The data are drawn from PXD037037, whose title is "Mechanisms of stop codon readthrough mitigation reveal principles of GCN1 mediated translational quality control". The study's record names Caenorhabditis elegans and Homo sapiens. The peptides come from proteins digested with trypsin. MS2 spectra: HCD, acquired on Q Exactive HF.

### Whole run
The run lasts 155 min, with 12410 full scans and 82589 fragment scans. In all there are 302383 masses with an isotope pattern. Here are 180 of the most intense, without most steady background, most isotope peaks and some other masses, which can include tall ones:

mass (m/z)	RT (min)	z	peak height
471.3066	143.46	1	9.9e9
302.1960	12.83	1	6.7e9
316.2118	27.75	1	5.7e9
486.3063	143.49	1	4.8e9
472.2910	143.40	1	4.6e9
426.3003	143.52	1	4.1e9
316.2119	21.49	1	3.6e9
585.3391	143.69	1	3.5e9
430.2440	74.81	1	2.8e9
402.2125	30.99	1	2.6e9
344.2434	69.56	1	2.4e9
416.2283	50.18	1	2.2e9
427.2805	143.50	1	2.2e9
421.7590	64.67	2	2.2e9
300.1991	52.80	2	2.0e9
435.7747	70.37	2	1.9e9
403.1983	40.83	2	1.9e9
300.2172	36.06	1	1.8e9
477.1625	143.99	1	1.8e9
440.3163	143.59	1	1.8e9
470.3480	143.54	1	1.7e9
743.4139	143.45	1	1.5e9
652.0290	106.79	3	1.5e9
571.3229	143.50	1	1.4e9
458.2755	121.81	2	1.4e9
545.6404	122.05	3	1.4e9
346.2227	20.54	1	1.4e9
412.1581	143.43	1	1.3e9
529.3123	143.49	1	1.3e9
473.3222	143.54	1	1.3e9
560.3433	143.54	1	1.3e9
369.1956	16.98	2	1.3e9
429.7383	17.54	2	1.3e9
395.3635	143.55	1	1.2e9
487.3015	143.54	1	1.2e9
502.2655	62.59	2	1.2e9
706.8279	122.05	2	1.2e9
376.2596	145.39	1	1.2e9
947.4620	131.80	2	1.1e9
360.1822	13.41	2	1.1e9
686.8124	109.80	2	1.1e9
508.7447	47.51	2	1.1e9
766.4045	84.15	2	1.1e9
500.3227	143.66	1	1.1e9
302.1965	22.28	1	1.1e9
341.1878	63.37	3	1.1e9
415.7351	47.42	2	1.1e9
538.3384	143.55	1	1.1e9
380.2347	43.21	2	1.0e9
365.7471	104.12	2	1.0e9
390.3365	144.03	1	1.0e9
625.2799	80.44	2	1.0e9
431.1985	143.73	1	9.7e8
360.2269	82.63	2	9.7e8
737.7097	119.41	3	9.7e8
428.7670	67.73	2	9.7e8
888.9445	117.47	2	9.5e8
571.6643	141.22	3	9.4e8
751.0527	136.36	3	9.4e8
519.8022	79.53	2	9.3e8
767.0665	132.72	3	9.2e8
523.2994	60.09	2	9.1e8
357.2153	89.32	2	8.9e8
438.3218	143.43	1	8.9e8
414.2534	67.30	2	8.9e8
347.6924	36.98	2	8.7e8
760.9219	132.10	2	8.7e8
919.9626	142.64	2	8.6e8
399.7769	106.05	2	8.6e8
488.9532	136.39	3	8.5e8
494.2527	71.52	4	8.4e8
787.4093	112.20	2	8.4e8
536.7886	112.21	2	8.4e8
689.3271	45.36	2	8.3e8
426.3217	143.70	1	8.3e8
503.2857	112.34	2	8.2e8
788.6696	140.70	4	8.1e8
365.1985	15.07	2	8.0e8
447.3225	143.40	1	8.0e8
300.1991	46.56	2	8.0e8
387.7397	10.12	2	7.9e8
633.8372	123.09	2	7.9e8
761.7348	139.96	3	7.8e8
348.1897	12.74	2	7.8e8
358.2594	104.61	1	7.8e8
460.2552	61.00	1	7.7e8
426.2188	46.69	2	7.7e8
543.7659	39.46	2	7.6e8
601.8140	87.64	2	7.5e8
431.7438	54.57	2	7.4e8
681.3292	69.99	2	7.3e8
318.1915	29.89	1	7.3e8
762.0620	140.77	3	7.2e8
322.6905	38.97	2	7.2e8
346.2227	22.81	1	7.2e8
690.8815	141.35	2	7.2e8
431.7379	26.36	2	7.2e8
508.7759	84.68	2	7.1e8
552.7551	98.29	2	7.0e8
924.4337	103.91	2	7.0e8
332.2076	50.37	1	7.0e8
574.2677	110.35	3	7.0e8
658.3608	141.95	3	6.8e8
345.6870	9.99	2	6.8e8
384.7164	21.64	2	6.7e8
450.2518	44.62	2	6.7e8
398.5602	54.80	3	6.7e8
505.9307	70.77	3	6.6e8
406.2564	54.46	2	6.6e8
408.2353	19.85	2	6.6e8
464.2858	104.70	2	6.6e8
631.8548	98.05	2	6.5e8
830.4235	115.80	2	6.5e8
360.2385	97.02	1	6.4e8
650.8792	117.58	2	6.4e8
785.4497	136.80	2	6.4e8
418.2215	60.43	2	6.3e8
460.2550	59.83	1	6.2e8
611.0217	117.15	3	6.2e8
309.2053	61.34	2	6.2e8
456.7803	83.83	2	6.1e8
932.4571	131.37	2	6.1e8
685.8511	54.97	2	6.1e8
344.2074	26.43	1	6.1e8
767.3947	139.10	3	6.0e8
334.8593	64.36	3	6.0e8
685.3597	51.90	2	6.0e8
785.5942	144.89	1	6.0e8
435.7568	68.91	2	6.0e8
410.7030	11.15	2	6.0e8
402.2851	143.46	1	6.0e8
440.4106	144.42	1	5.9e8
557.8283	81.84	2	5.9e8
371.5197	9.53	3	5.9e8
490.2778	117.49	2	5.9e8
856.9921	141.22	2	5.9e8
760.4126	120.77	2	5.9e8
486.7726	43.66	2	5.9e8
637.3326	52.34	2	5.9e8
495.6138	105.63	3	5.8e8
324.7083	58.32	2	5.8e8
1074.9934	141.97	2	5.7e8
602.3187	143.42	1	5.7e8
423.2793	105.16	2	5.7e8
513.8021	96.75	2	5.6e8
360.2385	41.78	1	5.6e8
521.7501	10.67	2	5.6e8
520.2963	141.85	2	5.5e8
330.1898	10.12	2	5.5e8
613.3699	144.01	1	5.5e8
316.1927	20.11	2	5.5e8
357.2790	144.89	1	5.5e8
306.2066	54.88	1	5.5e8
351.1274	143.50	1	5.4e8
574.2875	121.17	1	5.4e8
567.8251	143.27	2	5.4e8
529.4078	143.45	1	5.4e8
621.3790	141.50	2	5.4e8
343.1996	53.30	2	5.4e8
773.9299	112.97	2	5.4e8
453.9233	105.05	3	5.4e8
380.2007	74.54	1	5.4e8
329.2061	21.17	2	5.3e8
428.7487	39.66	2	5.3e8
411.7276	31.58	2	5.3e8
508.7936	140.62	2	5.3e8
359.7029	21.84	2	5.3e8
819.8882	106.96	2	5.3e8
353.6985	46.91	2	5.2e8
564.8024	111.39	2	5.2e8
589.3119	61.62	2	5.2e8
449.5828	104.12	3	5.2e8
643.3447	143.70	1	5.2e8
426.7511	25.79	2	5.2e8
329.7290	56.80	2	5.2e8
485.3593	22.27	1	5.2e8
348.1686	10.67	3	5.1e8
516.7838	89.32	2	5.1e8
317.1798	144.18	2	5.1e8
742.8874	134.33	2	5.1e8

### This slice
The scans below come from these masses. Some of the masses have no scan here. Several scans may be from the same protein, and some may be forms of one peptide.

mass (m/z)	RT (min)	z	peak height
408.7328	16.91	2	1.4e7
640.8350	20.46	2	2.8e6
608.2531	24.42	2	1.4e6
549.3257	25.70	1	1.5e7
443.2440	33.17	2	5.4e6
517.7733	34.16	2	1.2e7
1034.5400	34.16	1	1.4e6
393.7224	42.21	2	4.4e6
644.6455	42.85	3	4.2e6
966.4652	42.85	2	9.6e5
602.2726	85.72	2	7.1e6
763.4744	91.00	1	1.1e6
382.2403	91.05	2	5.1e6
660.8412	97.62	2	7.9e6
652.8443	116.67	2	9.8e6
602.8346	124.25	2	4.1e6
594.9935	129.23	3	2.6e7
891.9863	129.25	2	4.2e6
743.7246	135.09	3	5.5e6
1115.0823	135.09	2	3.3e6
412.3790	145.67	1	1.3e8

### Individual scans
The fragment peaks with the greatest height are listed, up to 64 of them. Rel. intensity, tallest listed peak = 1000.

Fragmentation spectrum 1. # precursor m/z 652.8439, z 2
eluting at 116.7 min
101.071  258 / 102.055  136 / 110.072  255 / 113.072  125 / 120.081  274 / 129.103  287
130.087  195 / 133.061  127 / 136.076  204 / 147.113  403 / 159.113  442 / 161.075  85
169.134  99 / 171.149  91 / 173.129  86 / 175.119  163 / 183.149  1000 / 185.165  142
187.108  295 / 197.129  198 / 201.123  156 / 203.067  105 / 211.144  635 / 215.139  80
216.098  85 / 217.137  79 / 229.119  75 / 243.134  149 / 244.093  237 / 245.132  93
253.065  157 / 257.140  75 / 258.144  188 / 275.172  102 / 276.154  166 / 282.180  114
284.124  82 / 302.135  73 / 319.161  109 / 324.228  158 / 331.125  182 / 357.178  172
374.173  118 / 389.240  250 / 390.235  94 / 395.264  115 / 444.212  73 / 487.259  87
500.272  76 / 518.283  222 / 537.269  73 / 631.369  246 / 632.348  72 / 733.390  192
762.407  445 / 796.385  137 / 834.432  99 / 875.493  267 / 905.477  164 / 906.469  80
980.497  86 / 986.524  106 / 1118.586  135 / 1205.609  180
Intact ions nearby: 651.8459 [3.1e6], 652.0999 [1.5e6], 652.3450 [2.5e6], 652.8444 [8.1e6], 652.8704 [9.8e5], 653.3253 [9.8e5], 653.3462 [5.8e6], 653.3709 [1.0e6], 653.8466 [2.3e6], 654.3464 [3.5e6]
Peptide call: VSDQLMLELEK
Confidence: almost certain, 99%
Close rivals: n/a
Labelled peaks: 762.41 is y6 | 159.11 is a2 | 147.11 is y1 | 187.11 is b2 | 129.10 is y1-H2O | 875.49 is y7 | 101.07 is immonium Q | 389.24 is y3 | 631.37 is y5 | 518.28 is y4 | 130.09 is y1-NH3 | 258.14 is y2-H2O | 331.13 is int(SDQ) | 1205.61 is y10 | 357.18 is int(DQL) | 276.15 is y2 | 102.06 is immonium E | 1118.59 is y9 | 374.17 is int(MLE) | 986.52 is y8-NH3 | 487.26 is int(LMLE) | 284.12 is b3-H2O | 500.27 is y4-H2O | 444.21 is int(SDQL) | 302.14 is b3

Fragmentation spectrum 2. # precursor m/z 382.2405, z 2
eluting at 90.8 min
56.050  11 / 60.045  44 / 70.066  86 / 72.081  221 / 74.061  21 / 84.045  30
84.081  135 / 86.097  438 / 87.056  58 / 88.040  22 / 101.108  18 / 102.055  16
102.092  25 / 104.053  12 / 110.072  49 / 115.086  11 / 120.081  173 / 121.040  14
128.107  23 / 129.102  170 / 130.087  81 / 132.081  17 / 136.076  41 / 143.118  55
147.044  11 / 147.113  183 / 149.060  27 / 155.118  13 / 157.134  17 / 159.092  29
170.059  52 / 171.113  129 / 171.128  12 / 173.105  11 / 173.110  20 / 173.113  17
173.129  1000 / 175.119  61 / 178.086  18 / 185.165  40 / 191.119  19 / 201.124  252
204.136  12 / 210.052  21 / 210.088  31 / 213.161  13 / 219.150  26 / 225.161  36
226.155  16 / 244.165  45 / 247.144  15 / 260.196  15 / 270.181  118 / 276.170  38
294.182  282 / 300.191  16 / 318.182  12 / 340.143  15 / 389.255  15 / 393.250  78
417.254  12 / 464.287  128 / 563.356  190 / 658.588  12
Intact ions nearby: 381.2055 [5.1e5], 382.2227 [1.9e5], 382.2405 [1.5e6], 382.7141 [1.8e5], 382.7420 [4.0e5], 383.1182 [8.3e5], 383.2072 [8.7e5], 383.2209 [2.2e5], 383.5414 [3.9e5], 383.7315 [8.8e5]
Peptide call: SLVAVFK
Confidence: highly likely, 90%
Close rivals: n/a
Labelled peaks: 173.13 is a2 | 86.10 is immonium L/I | 294.18 is y2 | 201.12 is b2 | 72.08 is immonium V | 563.36 is y5 | 147.11 is y1 | 120.08 is immonium F | 129.10 is y1-H2O | 84.08 is immonium K-NH3 | 171.11 is int(VA) | 464.29 is y4 | 270.18 is int(VAV) | 130.09 is y1-NH3 | 393.25 is y3 | 143.12 is int(VA-CO) | 60.05 is a1 | 185.17 is int(LV-CO) | 276.17 is y2-H2O | 219.15 is int(VF-CO) | 101.11 is immonium K | 300.19 is b3 | 247.14 is int(VF) | 213.16 is int(LV) | 318.18 is int(AVF)

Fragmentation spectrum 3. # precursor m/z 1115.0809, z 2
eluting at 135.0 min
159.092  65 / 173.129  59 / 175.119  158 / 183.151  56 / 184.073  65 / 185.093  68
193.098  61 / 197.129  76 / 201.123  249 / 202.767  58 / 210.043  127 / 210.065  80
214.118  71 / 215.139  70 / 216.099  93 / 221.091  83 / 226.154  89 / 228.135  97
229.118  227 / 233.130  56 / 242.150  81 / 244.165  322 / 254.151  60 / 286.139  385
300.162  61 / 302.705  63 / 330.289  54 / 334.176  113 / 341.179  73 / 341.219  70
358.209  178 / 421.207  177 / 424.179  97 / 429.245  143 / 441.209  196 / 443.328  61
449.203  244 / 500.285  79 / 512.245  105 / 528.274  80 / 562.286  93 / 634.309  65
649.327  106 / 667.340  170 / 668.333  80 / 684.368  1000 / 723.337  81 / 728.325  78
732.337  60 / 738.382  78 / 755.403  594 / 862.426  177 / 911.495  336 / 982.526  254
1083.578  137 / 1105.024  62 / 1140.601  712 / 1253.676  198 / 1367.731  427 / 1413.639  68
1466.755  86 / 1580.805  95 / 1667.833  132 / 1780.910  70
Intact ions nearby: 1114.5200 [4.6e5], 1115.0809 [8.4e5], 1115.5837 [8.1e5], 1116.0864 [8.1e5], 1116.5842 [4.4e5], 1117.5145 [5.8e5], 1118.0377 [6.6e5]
Peptide call: DIGYLSNVNLGTAGVAPSAANPK
Confidence: almost certain, 99%
Close rivals: n/a
Labelled peaks: 684.37 is y7 | 1140.60 is y13 | 755.40 is y8 | 1367.73 is y15 | 286.14 is b3 | 911.50 is y10 | 244.17 is y2 | 982.53 is y11 | 201.12 is a2 | 449.20 is b4 | 229.12 is b2 | 1253.68 is y14 | 441.21 is int(PSAAN) | 358.21 is y3 | 862.43 is b8 | 421.21 is a4 | 667.34 is y7-NH3 | 429.25 is y4 | 1083.58 is y12 | 334.18 is int(IGY) | 228.14 is int(NL) | 562.29 is b5 | 226.15 is y2-H2O | 221.09 is int(GY) | 500.29 is y5 | 738.38 is y8-NH3 | 341.18 is y3-NH3 | 214.12 is int(NV) | 185.09 is int(PS) | 193.10 is int(GY-CO)

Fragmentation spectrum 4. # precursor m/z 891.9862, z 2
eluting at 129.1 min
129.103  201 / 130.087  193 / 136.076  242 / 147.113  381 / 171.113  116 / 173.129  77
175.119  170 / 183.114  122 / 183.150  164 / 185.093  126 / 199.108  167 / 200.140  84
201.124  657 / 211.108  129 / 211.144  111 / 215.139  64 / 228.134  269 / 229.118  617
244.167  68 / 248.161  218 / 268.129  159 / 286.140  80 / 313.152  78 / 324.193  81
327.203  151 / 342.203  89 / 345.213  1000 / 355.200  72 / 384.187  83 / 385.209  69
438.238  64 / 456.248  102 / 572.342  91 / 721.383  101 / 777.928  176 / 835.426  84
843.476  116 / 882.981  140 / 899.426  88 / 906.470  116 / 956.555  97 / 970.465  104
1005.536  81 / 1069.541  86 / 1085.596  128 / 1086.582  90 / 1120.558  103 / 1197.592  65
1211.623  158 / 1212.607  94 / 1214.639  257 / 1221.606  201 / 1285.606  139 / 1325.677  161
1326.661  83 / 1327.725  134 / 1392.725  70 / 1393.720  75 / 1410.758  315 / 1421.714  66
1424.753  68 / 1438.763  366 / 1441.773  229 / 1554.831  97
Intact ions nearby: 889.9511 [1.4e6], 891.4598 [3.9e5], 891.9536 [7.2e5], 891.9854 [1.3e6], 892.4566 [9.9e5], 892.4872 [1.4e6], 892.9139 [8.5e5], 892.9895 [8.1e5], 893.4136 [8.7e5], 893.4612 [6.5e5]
Peptide call: EVLNLEEIRDNLPTK
Confidence: almost certain, 99%
Close rivals: n/a
Labelled peaks: 345.21 is y3 | 201.12 is a2 | 229.12 is b2 | 147.11 is y1 | 1438.76 is b12 | 1410.76 is a12 | 228.13 is int(LN) | 1214.64 is y10 | 1441.77 is y12 | 248.16 is y2 | 129.10 is y1-H2O | 130.09 is y1-NH3 | 777.93 is y13++ | 199.11 is int(PT) | 183.15 is int(LP-CO) | 1325.68 is b11 | 1211.62 is b10 | 327.20 is y3-H2O | 882.98 is precursor-H2O++ | 1327.73 is y11 | 211.11 is b2-H2O | 1085.60 is y9 | 843.48 is y7 | 171.11 is int(PT-CO) | 211.14 is int(LP) | 456.25 is b4 | 721.38 is y12++ | 956.56 is y8 | 572.34 is y5 | 342.20 is b3 | 200.14 is int(LN-CO) | 324.19 is b3-H2O | 1424.75 is y12-NH3 | 438.24 is b4-H2O

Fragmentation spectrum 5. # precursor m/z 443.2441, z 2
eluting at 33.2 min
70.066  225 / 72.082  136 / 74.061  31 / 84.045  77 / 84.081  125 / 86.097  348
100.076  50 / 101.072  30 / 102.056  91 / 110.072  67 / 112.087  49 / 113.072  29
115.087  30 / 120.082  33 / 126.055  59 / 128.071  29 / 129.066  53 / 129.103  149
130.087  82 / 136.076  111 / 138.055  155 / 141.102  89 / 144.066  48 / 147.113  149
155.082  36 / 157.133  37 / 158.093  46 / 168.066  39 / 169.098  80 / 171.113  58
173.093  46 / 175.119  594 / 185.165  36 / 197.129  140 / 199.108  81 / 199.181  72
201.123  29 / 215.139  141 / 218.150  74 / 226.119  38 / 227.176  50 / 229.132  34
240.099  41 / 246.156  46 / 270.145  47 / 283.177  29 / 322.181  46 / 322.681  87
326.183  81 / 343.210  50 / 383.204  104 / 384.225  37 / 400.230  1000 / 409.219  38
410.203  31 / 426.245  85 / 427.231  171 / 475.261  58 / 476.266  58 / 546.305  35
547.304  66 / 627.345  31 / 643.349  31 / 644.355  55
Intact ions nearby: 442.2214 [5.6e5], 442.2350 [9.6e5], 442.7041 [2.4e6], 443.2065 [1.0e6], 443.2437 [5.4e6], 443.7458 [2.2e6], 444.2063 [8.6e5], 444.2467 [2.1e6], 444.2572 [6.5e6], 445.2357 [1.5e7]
Peptide call: ELPAASAAR
Confidence: almost certain, 98%
Close rivals: n/a
Labelled peaks: 175.12 is y1 | 86.10 is immonium L/I | 70.07 is immonium P | 215.14 is a2 | 102.06 is a1 | 84.05 is immonium E-H2O | 475.26 is y5 | 112.09 is immonium R-NH3 | 158.09 is y1-NH3 | 322.18 is y7++ | 246.16 is y2 | 546.31 is y6 | 229.13 is y2-NH3 | 643.35 is y7

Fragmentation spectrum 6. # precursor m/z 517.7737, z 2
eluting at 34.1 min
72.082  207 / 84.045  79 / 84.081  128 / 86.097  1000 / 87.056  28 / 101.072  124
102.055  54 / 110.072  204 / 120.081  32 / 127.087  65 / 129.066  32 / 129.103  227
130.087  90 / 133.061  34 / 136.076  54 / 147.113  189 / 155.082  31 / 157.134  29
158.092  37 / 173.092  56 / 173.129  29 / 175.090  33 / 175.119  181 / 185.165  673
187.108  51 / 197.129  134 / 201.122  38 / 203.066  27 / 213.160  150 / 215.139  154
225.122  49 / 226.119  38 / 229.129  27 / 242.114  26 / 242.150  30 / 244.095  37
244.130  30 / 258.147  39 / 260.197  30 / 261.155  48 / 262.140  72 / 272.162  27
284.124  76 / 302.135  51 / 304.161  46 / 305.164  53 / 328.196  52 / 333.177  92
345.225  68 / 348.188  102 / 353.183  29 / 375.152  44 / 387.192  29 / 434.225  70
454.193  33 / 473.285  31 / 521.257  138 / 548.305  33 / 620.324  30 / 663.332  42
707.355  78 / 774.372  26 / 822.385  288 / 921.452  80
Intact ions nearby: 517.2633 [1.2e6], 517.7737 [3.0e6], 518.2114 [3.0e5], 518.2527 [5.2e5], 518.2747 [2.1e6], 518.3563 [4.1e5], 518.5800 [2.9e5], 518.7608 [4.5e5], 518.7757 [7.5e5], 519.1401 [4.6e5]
Peptide call: IVDSVSTADK
Confidence: almost certain, 99%
Close rivals: n/a
Labelled peaks: 86.10 is immonium L/I | 185.17 is a2 | 822.39 is y8 | 129.10 is y1-H2O | 72.08 is immonium V | 147.11 is y1 | 213.16 is b2 | 521.26 is y5 | 84.08 is immonium K-NH3 | 333.18 is y3 | 130.09 is y1-NH3 | 921.45 is y9 | 707.36 is y7 | 284.12 is int(VDS-H2O) | 262.14 is y2 | 434.23 is y4 | 173.09 is int(TA) | 302.14 is int(VDS) | 187.11 is int(SV) | 375.15 is int(STAD) | 155.08 is int(TA-H2O) | 244.13 is y2-H2O | 620.32 is y6 | 203.07 is int(DS)

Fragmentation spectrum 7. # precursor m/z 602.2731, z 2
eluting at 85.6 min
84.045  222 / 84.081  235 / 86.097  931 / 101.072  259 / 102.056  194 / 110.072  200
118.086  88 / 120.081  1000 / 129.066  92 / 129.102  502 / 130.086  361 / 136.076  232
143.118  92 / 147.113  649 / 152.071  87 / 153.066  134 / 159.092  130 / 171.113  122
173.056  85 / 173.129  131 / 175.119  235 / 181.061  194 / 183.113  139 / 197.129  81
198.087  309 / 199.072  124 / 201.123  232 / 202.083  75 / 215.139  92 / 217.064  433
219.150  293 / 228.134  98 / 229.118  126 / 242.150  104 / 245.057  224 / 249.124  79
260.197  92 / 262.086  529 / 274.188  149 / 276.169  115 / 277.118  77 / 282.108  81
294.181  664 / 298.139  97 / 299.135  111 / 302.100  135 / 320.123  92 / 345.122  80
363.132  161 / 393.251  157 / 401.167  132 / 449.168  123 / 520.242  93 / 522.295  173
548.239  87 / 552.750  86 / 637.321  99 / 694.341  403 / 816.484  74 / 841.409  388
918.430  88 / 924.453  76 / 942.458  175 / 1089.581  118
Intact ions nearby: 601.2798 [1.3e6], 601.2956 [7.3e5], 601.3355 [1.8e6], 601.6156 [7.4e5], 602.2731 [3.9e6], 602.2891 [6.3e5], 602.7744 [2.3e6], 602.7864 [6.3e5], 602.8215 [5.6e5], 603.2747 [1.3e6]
Peptide call: M[+15.9949]NTFGDEVFK
Confidence: almost certain, 99%
Close rivals: n/a
Labelled peaks: 120.08 is immonium F | 294.18 is y2 | 147.11 is y1 | 262.09 is b2 | 129.10 is y1-H2O | 694.34 is y6 | 841.41 is y7 | 130.09 is y1-NH3 | 198.09 is b2-CH4SO | 84.08 is immonium K-NH3 | 245.06 is b2-NH3 | 84.05 is immonium E-H2O | 102.06 is immonium E | 942.46 is y8 | 522.30 is y4 | 363.13 is b3 | 393.25 is y3 | 302.10 is int(GDE) | 401.17 is int(GDEV) | 449.17 is int(FGDE) | 276.17 is y2-H2O | 299.14 is b3-CH4SO | 637.32 is y5 | 520.24 is y9-NH3++ | 320.12 is int(FGD) | 345.12 is b3-H2O | 924.45 is y8-H2O

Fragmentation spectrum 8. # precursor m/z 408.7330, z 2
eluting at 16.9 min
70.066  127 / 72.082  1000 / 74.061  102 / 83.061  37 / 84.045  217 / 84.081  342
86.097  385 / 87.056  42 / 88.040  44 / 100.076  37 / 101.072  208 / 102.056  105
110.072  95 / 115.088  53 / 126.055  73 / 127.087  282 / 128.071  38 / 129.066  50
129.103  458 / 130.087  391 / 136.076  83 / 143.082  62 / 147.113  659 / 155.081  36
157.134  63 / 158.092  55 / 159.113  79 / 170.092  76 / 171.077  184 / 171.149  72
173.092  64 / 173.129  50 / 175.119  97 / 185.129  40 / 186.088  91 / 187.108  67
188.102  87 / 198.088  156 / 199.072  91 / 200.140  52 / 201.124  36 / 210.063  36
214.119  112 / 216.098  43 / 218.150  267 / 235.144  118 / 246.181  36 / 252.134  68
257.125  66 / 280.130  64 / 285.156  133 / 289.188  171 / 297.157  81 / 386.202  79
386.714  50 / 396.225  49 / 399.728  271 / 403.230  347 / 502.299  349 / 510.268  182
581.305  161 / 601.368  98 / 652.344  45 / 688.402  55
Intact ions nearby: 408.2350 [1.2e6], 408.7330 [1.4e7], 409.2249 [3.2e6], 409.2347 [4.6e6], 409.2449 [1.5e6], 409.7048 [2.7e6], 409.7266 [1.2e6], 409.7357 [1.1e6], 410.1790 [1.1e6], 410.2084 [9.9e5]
Peptide call: QSVVNAAK
Confidence: almost certain, 99%
Close rivals: n/a
Labelled peaks: 72.08 is immonium V | 147.11 is y1 | 129.10 is y1-H2O | 130.09 is y1-NH3 | 502.30 is y5 | 403.23 is y4 | 84.08 is immonium K-NH3 | 399.73 is precursor-H2O++ | 218.15 is y2 | 84.05 is immonium Q-NH3 | 101.07 is a1 | 510.27 is b5-H2O | 289.19 is y3 | 581.31 is b6-H2O | 198.09 is b2-H2O | 285.16 is int(VNA) | 214.12 is int(VN) | 601.37 is y6 | 186.09 is int(NA) | 199.07 is b2-NH3 | 188.10 is a2 | 297.16 is b3-H2O | 159.11 is int(SV-CO) | 386.20 is y4-NH3 | 187.11 is int(SV) | 257.13 is int(NAA) | 143.08 is int(AA) | 158.09 is int(NA-CO) | 688.40 is y7 | 115.09 is int(AA-CO) | 200.14 is y2-H2O | 396.23 is b4-H2O | 652.34 is b7-H2O | 216.10 is b2 | 87.06 is immonium N | 201.12 is y2-NH3

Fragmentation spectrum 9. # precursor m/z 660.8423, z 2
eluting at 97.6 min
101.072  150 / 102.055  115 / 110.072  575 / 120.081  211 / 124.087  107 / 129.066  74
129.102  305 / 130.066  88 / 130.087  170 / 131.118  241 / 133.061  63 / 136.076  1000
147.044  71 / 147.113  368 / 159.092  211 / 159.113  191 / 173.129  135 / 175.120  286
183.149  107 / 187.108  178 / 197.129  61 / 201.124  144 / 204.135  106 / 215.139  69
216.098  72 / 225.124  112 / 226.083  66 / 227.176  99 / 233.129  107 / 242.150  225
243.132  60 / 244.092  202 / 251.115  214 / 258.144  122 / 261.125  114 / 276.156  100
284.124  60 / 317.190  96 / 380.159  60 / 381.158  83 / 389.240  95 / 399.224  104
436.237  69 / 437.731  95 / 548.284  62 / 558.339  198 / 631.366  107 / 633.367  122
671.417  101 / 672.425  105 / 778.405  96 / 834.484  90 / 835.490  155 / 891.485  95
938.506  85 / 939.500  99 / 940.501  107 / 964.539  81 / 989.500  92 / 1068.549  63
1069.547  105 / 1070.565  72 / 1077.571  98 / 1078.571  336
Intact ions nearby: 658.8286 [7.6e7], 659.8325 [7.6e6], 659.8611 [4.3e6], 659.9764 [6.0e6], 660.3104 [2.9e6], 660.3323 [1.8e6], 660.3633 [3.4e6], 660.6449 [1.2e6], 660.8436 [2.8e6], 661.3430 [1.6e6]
Compared with scan 1, the neutral mass is about 16.00 Da heavier. Shared peaks include scan 1's b2, y1, y2, y3 and y5. Moved by the same mass: scan 1's y6 to 778.41, y7 to 891.49.
Peptide call: VSDQLM[+15.9949]LELEK
Confidence: almost certain, 99%
Close rivals: n/a
Labelled peaks: 147.11 is y1 | 129.10 is y1-H2O | 159.11 is a2 | 187.11 is b2 | 130.09 is y1-NH3 | 101.07 is immonium Q | 258.14 is y2-H2O | 102.06 is immonium E | 631.37 is y5 | 276.16 is y2 | 778.41 is y6 | 437.73 is y7-NH3++ | 389.24 is y3 | 891.49 is y7 | 284.12 is b3-H2O
Likely co-fragmented peptide: LQNEYIGVLNR [z=2] - 175.12 is y1 | 242.15 is b2 | 558.34 is y5 | 671.42 is y6 | 834.48 is y7 | 1077.57 is y9

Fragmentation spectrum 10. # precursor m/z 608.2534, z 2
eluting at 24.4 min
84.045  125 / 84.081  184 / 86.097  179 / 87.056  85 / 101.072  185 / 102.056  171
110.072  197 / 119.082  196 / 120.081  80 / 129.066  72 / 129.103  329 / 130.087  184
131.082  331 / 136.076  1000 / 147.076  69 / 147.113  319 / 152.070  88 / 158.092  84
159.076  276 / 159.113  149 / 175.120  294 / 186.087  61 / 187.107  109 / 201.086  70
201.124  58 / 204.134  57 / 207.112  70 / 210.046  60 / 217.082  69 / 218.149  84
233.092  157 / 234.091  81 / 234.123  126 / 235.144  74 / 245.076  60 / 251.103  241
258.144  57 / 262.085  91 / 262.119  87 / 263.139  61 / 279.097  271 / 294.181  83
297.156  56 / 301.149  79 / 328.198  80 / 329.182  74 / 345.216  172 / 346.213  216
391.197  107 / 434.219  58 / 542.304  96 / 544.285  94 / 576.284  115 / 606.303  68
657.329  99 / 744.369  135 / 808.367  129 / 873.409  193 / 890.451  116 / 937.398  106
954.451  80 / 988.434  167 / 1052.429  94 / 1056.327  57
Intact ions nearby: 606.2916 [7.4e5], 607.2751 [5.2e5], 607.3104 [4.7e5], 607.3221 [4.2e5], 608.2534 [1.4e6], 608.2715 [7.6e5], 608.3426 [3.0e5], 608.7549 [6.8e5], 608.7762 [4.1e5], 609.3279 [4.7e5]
Peptide call: YDESDNM[+15.9949]AVR
Confidence: almost certain, 99%
Close rivals: n/a
Labelled peaks: 136.08 is immonium Y | 175.12 is y1 | 279.10 is b2 | 251.10 is a2 | 873.41 is y8-CH4SO | 102.06 is immonium E | 988.43 is y9-CH4SO | 808.37 is y7 | 84.05 is immonium E-H2O | 937.40 is y8 | 657.33 is y6-CH4SO | 542.30 is y5-CH4SO | 1052.43 is y9 | 87.06 is immonium N | 158.09 is y1-NH3 | 328.20 is y3-NH3 | 606.30 is y5

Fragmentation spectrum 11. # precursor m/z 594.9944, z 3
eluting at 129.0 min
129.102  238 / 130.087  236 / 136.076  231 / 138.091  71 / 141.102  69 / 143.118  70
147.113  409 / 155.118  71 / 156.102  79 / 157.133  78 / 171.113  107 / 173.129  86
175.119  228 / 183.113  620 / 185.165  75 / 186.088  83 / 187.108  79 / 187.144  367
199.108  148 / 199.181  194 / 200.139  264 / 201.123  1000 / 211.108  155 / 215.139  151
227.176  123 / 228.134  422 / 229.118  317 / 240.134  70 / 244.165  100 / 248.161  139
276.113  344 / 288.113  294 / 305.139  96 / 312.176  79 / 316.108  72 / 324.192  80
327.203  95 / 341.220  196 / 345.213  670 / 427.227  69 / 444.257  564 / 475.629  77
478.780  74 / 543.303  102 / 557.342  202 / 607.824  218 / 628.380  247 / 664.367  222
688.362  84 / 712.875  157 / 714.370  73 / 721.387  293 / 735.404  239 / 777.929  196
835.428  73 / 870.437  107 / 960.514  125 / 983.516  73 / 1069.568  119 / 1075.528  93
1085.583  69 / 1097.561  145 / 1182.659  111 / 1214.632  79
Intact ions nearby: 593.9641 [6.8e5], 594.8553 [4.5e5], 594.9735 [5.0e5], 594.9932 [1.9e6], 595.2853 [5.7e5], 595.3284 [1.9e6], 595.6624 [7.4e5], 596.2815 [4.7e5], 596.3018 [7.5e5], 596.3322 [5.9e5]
Same neutral mass as scan 4, at another charge and at about the same time. The peaks in common include that scan's b2, y1, y2, y3, y10, y12++ and y13++.
Peptide call: EVLNLEEIRDNLPTK
Confidence: almost certain, 99%
Close rivals: n/a
Labelled peaks: 201.12 is a2 | 345.21 is y3 | 147.11 is y1 | 229.12 is b2 | 721.39 is y12++ | 129.10 is y1-H2O | 130.09 is y1-NH3 | 664.37 is y11++ | 607.82 is y10++ | 341.22 is int(LNL) | 777.93 is y13++ | 712.88 is y12-NH3++ | 211.11 is b2-H2O | 248.16 is y2 | 543.30 is y9++ | 327.20 is y3-H2O | 324.19 is b3-H2O | 1214.63 is y10 | 478.78 is y8++

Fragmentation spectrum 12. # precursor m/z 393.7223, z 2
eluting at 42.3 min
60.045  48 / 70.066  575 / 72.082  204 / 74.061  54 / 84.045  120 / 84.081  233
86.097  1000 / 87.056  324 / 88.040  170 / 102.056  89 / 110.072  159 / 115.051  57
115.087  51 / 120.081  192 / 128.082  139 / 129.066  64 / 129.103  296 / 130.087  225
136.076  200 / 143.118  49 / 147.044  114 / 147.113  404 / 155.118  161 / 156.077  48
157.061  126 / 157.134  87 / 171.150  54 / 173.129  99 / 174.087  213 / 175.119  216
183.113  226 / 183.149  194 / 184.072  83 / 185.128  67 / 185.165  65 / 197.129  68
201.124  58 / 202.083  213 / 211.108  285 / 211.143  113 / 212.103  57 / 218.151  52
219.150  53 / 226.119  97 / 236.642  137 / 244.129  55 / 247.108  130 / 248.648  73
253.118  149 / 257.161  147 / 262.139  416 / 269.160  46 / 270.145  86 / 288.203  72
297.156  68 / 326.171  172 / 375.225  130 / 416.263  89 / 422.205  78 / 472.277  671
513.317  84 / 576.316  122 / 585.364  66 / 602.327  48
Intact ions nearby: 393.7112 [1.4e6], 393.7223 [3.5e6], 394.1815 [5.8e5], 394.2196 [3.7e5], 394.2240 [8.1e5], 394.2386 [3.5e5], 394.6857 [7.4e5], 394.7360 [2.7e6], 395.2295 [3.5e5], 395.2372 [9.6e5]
Peptide call: NSLPIDK
Confidence: almost certain, 98%
Close rivals: n/a
Labelled peaks: 86.10 is immonium L/I | 472.28 is y4 | 70.07 is immonium P | 262.14 is y2 | 147.11 is y1 | 87.06 is a1 | 129.10 is y1-H2O | 84.08 is immonium K-NH3 | 183.11 is int(SL-H2O) | 130.09 is y1-NH3 | 174.09 is a2 | 202.08 is b2 | 183.15 is int(LP-CO) | 326.17 is int(PID) | 88.04 is immonium D | 236.64 is y4++ | 375.23 is y3 | 211.14 is int(LP) | 173.13 is int(SL-CO) | 184.07 is b2-H2O | 297.16 is b3-H2O | 585.36 is y5 | 201.12 is int(SL) | 244.13 is y2-H2O | 60.05 is immonium S

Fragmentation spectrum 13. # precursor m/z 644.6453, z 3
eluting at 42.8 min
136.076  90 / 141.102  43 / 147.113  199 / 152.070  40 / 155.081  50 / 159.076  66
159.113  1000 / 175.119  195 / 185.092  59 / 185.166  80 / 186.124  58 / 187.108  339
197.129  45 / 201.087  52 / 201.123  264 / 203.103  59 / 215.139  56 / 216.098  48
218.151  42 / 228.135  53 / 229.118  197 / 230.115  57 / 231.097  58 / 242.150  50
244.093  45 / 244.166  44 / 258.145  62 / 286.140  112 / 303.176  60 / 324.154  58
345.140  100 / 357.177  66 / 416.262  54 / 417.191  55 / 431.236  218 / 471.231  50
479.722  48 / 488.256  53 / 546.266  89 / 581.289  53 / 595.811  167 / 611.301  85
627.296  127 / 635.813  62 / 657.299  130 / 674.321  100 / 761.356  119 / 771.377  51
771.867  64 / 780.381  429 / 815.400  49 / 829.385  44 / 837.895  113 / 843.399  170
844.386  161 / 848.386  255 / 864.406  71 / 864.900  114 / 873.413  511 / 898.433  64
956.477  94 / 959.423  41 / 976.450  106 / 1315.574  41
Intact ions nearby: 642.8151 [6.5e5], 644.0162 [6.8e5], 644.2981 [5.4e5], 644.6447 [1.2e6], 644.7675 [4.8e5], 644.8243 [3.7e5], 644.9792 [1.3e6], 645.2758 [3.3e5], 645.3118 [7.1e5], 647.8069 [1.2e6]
Peptide call: SVADARNELQSSQDQQR
Confidence: almost certain, 99%
Close rivals: n/a
Labelled peaks: 159.11 is a2 | 873.41 is y15++ | 780.38 is y13++ | 187.11 is b2 | 848.39 is y7 | 431.24 is y3 | 175.12 is y1 | 843.40 is b8 | 657.30 is y5-NH3 | 761.36 is y6 | 864.90 is y15-NH3++ | 837.90 is y14++ | 286.14 is int(VAD) | 976.45 is y8 | 674.32 is y5 | 956.48 is b9 | 546.27 is y4 | 864.41 is y15-H2O++ | 357.18 is int(NEL) | 771.87 is y13-NH3++ | 258.15 is b3 | 303.18 is y2 | 771.38 is y13-H2O++ | 471.23 is int(ARNE) | 242.15 is int(LQ) | 815.40 is a8 | 479.72 is y8-H2O++ | 216.10 is int(QS) | 244.09 is int(NE) | 829.39 is y14-NH3++ | 959.42 is y8-NH3

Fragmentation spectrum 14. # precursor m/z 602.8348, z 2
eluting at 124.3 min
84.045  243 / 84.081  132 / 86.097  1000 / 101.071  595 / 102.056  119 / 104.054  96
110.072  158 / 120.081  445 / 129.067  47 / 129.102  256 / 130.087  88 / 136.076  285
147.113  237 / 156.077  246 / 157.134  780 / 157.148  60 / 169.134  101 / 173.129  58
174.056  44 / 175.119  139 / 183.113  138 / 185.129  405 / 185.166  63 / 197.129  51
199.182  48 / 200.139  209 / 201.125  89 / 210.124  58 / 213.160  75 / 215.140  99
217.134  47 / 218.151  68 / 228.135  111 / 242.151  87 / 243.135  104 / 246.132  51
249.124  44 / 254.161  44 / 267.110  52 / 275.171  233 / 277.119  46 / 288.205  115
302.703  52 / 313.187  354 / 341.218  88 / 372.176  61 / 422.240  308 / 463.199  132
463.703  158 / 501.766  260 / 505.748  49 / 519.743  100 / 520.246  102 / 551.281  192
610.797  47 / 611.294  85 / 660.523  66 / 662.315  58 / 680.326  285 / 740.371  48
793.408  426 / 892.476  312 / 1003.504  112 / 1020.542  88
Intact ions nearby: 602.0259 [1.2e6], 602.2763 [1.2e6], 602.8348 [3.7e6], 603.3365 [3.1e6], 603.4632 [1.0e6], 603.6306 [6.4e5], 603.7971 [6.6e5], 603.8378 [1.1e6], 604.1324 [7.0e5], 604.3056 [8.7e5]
Peptide call: ALQVLEEFGAK
Confidence: almost certain, 99%
Close rivals: n/a
Labelled peaks: 86.10 is immonium L/I | 157.13 is a2 | 101.07 is immonium Q | 120.08 is immonium F | 793.41 is y7 | 185.13 is b2 | 313.19 is b3 | 892.48 is y8 | 422.24 is y4 | 680.33 is y6 | 501.77 is y9-H2O++ | 129.10 is y1-H2O | 84.05 is immonium E-H2O | 147.11 is y1 | 275.17 is y3 | 200.14 is y2-H2O | 551.28 is y5 | 84.08 is immonium K-NH3 | 102.06 is immonium E | 1003.50 is y9-NH3 | 228.14 is int(QV) | 243.14 is int(LE) | 215.14 is int(LE-CO) | 201.13 is y2-NH3 | 341.22 is int(LQV) | 130.09 is y1-NH3 | 1020.54 is y9 | 242.15 is int(LQ) | 213.16 is int(VL) | 218.15 is y2 | 185.17 is int(VL-CO) | 372.18 is int(LEE) | 662.32 is y6-H2O | 129.07 is int(GA) | 277.12 is int(EF) | 249.12 is int(EF-CO)

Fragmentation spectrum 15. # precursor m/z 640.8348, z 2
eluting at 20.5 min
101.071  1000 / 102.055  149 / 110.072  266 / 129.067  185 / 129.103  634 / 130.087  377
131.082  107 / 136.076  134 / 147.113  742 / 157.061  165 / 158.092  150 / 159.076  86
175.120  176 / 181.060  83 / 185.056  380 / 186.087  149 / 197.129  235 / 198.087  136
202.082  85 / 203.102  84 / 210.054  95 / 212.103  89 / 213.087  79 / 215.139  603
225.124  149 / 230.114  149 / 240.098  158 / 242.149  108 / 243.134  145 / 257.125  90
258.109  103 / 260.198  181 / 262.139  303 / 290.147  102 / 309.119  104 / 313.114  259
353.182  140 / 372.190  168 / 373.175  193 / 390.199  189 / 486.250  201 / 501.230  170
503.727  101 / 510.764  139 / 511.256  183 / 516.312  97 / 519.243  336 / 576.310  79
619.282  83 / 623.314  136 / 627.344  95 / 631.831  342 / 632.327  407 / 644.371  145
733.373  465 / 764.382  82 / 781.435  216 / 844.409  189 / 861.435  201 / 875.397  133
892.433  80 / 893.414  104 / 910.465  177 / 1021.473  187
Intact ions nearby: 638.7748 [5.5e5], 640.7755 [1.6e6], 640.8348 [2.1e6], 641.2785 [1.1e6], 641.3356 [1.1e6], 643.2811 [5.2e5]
Peptide call: ELQEHQQQLK
Confidence: almost certain, 99%
Close rivals: n/a
Labelled peaks: 101.07 is immonium Q | 147.11 is y1 | 129.10 is y1-H2O | 215.14 is a2 | 632.33 is precursor-NH3++ | 130.09 is y1-NH3 | 631.83 is precursor-H2O++ | 110.07 is immonium H | 781.44 is y6 | 1021.47 is b8 | 511.26 is y8-NH3++ | 260.20 is y2 | 910.47 is y7 | 102.06 is a1 | 225.12 is b2-H2O | 644.37 is y5 | 243.13 is b2 | 353.18 is b3-H2O | 510.76 is y8-H2O++ | 875.40 is b7-H2O | 893.41 is b7 | 516.31 is y4 | 627.34 is y5-NH3 | 619.28 is b5-H2O | 576.31 is y9++

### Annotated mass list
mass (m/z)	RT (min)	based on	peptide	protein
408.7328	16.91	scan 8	QSVVNAAK	cct-1
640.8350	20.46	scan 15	ELQEHQQQLK	tin-44
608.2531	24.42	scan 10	YDESDNM[+15.9949]AVR	tin-44
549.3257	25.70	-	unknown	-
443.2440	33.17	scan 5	ELPAASAAR	rnp-2
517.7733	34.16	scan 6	IVDSVSTADK	lam-2
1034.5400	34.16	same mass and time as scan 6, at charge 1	IVDSVSTADK	lam-2
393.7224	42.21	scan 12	NSLPIDK	lam-2
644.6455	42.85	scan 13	SVADARNELQSSQDQQR	lam-2
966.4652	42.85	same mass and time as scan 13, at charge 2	SVADARNELQSSQDQQR	lam-2
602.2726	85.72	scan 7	M[+15.9949]NTFGDEVFK	lam-2
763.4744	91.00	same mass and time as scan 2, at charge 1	SLVAVFK	rnp-2
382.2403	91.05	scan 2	SLVAVFK	rnp-2
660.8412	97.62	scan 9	VSDQLM[+15.9949]LELEK	lam-2
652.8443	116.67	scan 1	VSDQLMLELEK	lam-2
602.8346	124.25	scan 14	ALQVLEEFGAK	lam-2
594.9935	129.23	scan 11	EVLNLEEIRDNLPTK	lam-2
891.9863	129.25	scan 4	EVLNLEEIRDNLPTK	lam-2
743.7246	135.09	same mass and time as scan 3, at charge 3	DIGYLSNVNLGTAGVAPSAANPK	lam-2
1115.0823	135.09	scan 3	DIGYLSNVNLGTAGVAPSAANPK	lam-2
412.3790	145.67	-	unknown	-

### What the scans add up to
- Scans 1, 3, 4, 6, 7, 9, 11, 12, 13 and 14: 8 peptides of Laminin-like protein lam-2 (lam-2, Q18823). These scans cover residues 257-266, 672-694, 1338-1365, 1370-1379, 1387-1397, 1431-1437 and 1606-1620 of its 1633 residues.
- Scans 2 and 5: 2 peptides of RRM domain-containing protein (rnp-2, Q21322). These scans cover residues 27-33 and 59-67 of its 206 residues.
- Scans 10 and 15: 2 peptides of Probable mitochondrial import inner membrane translocase subunit tin-44 (tin-44, O02161). These scans cover residues 55-64 and 240-249 of its 425 residues.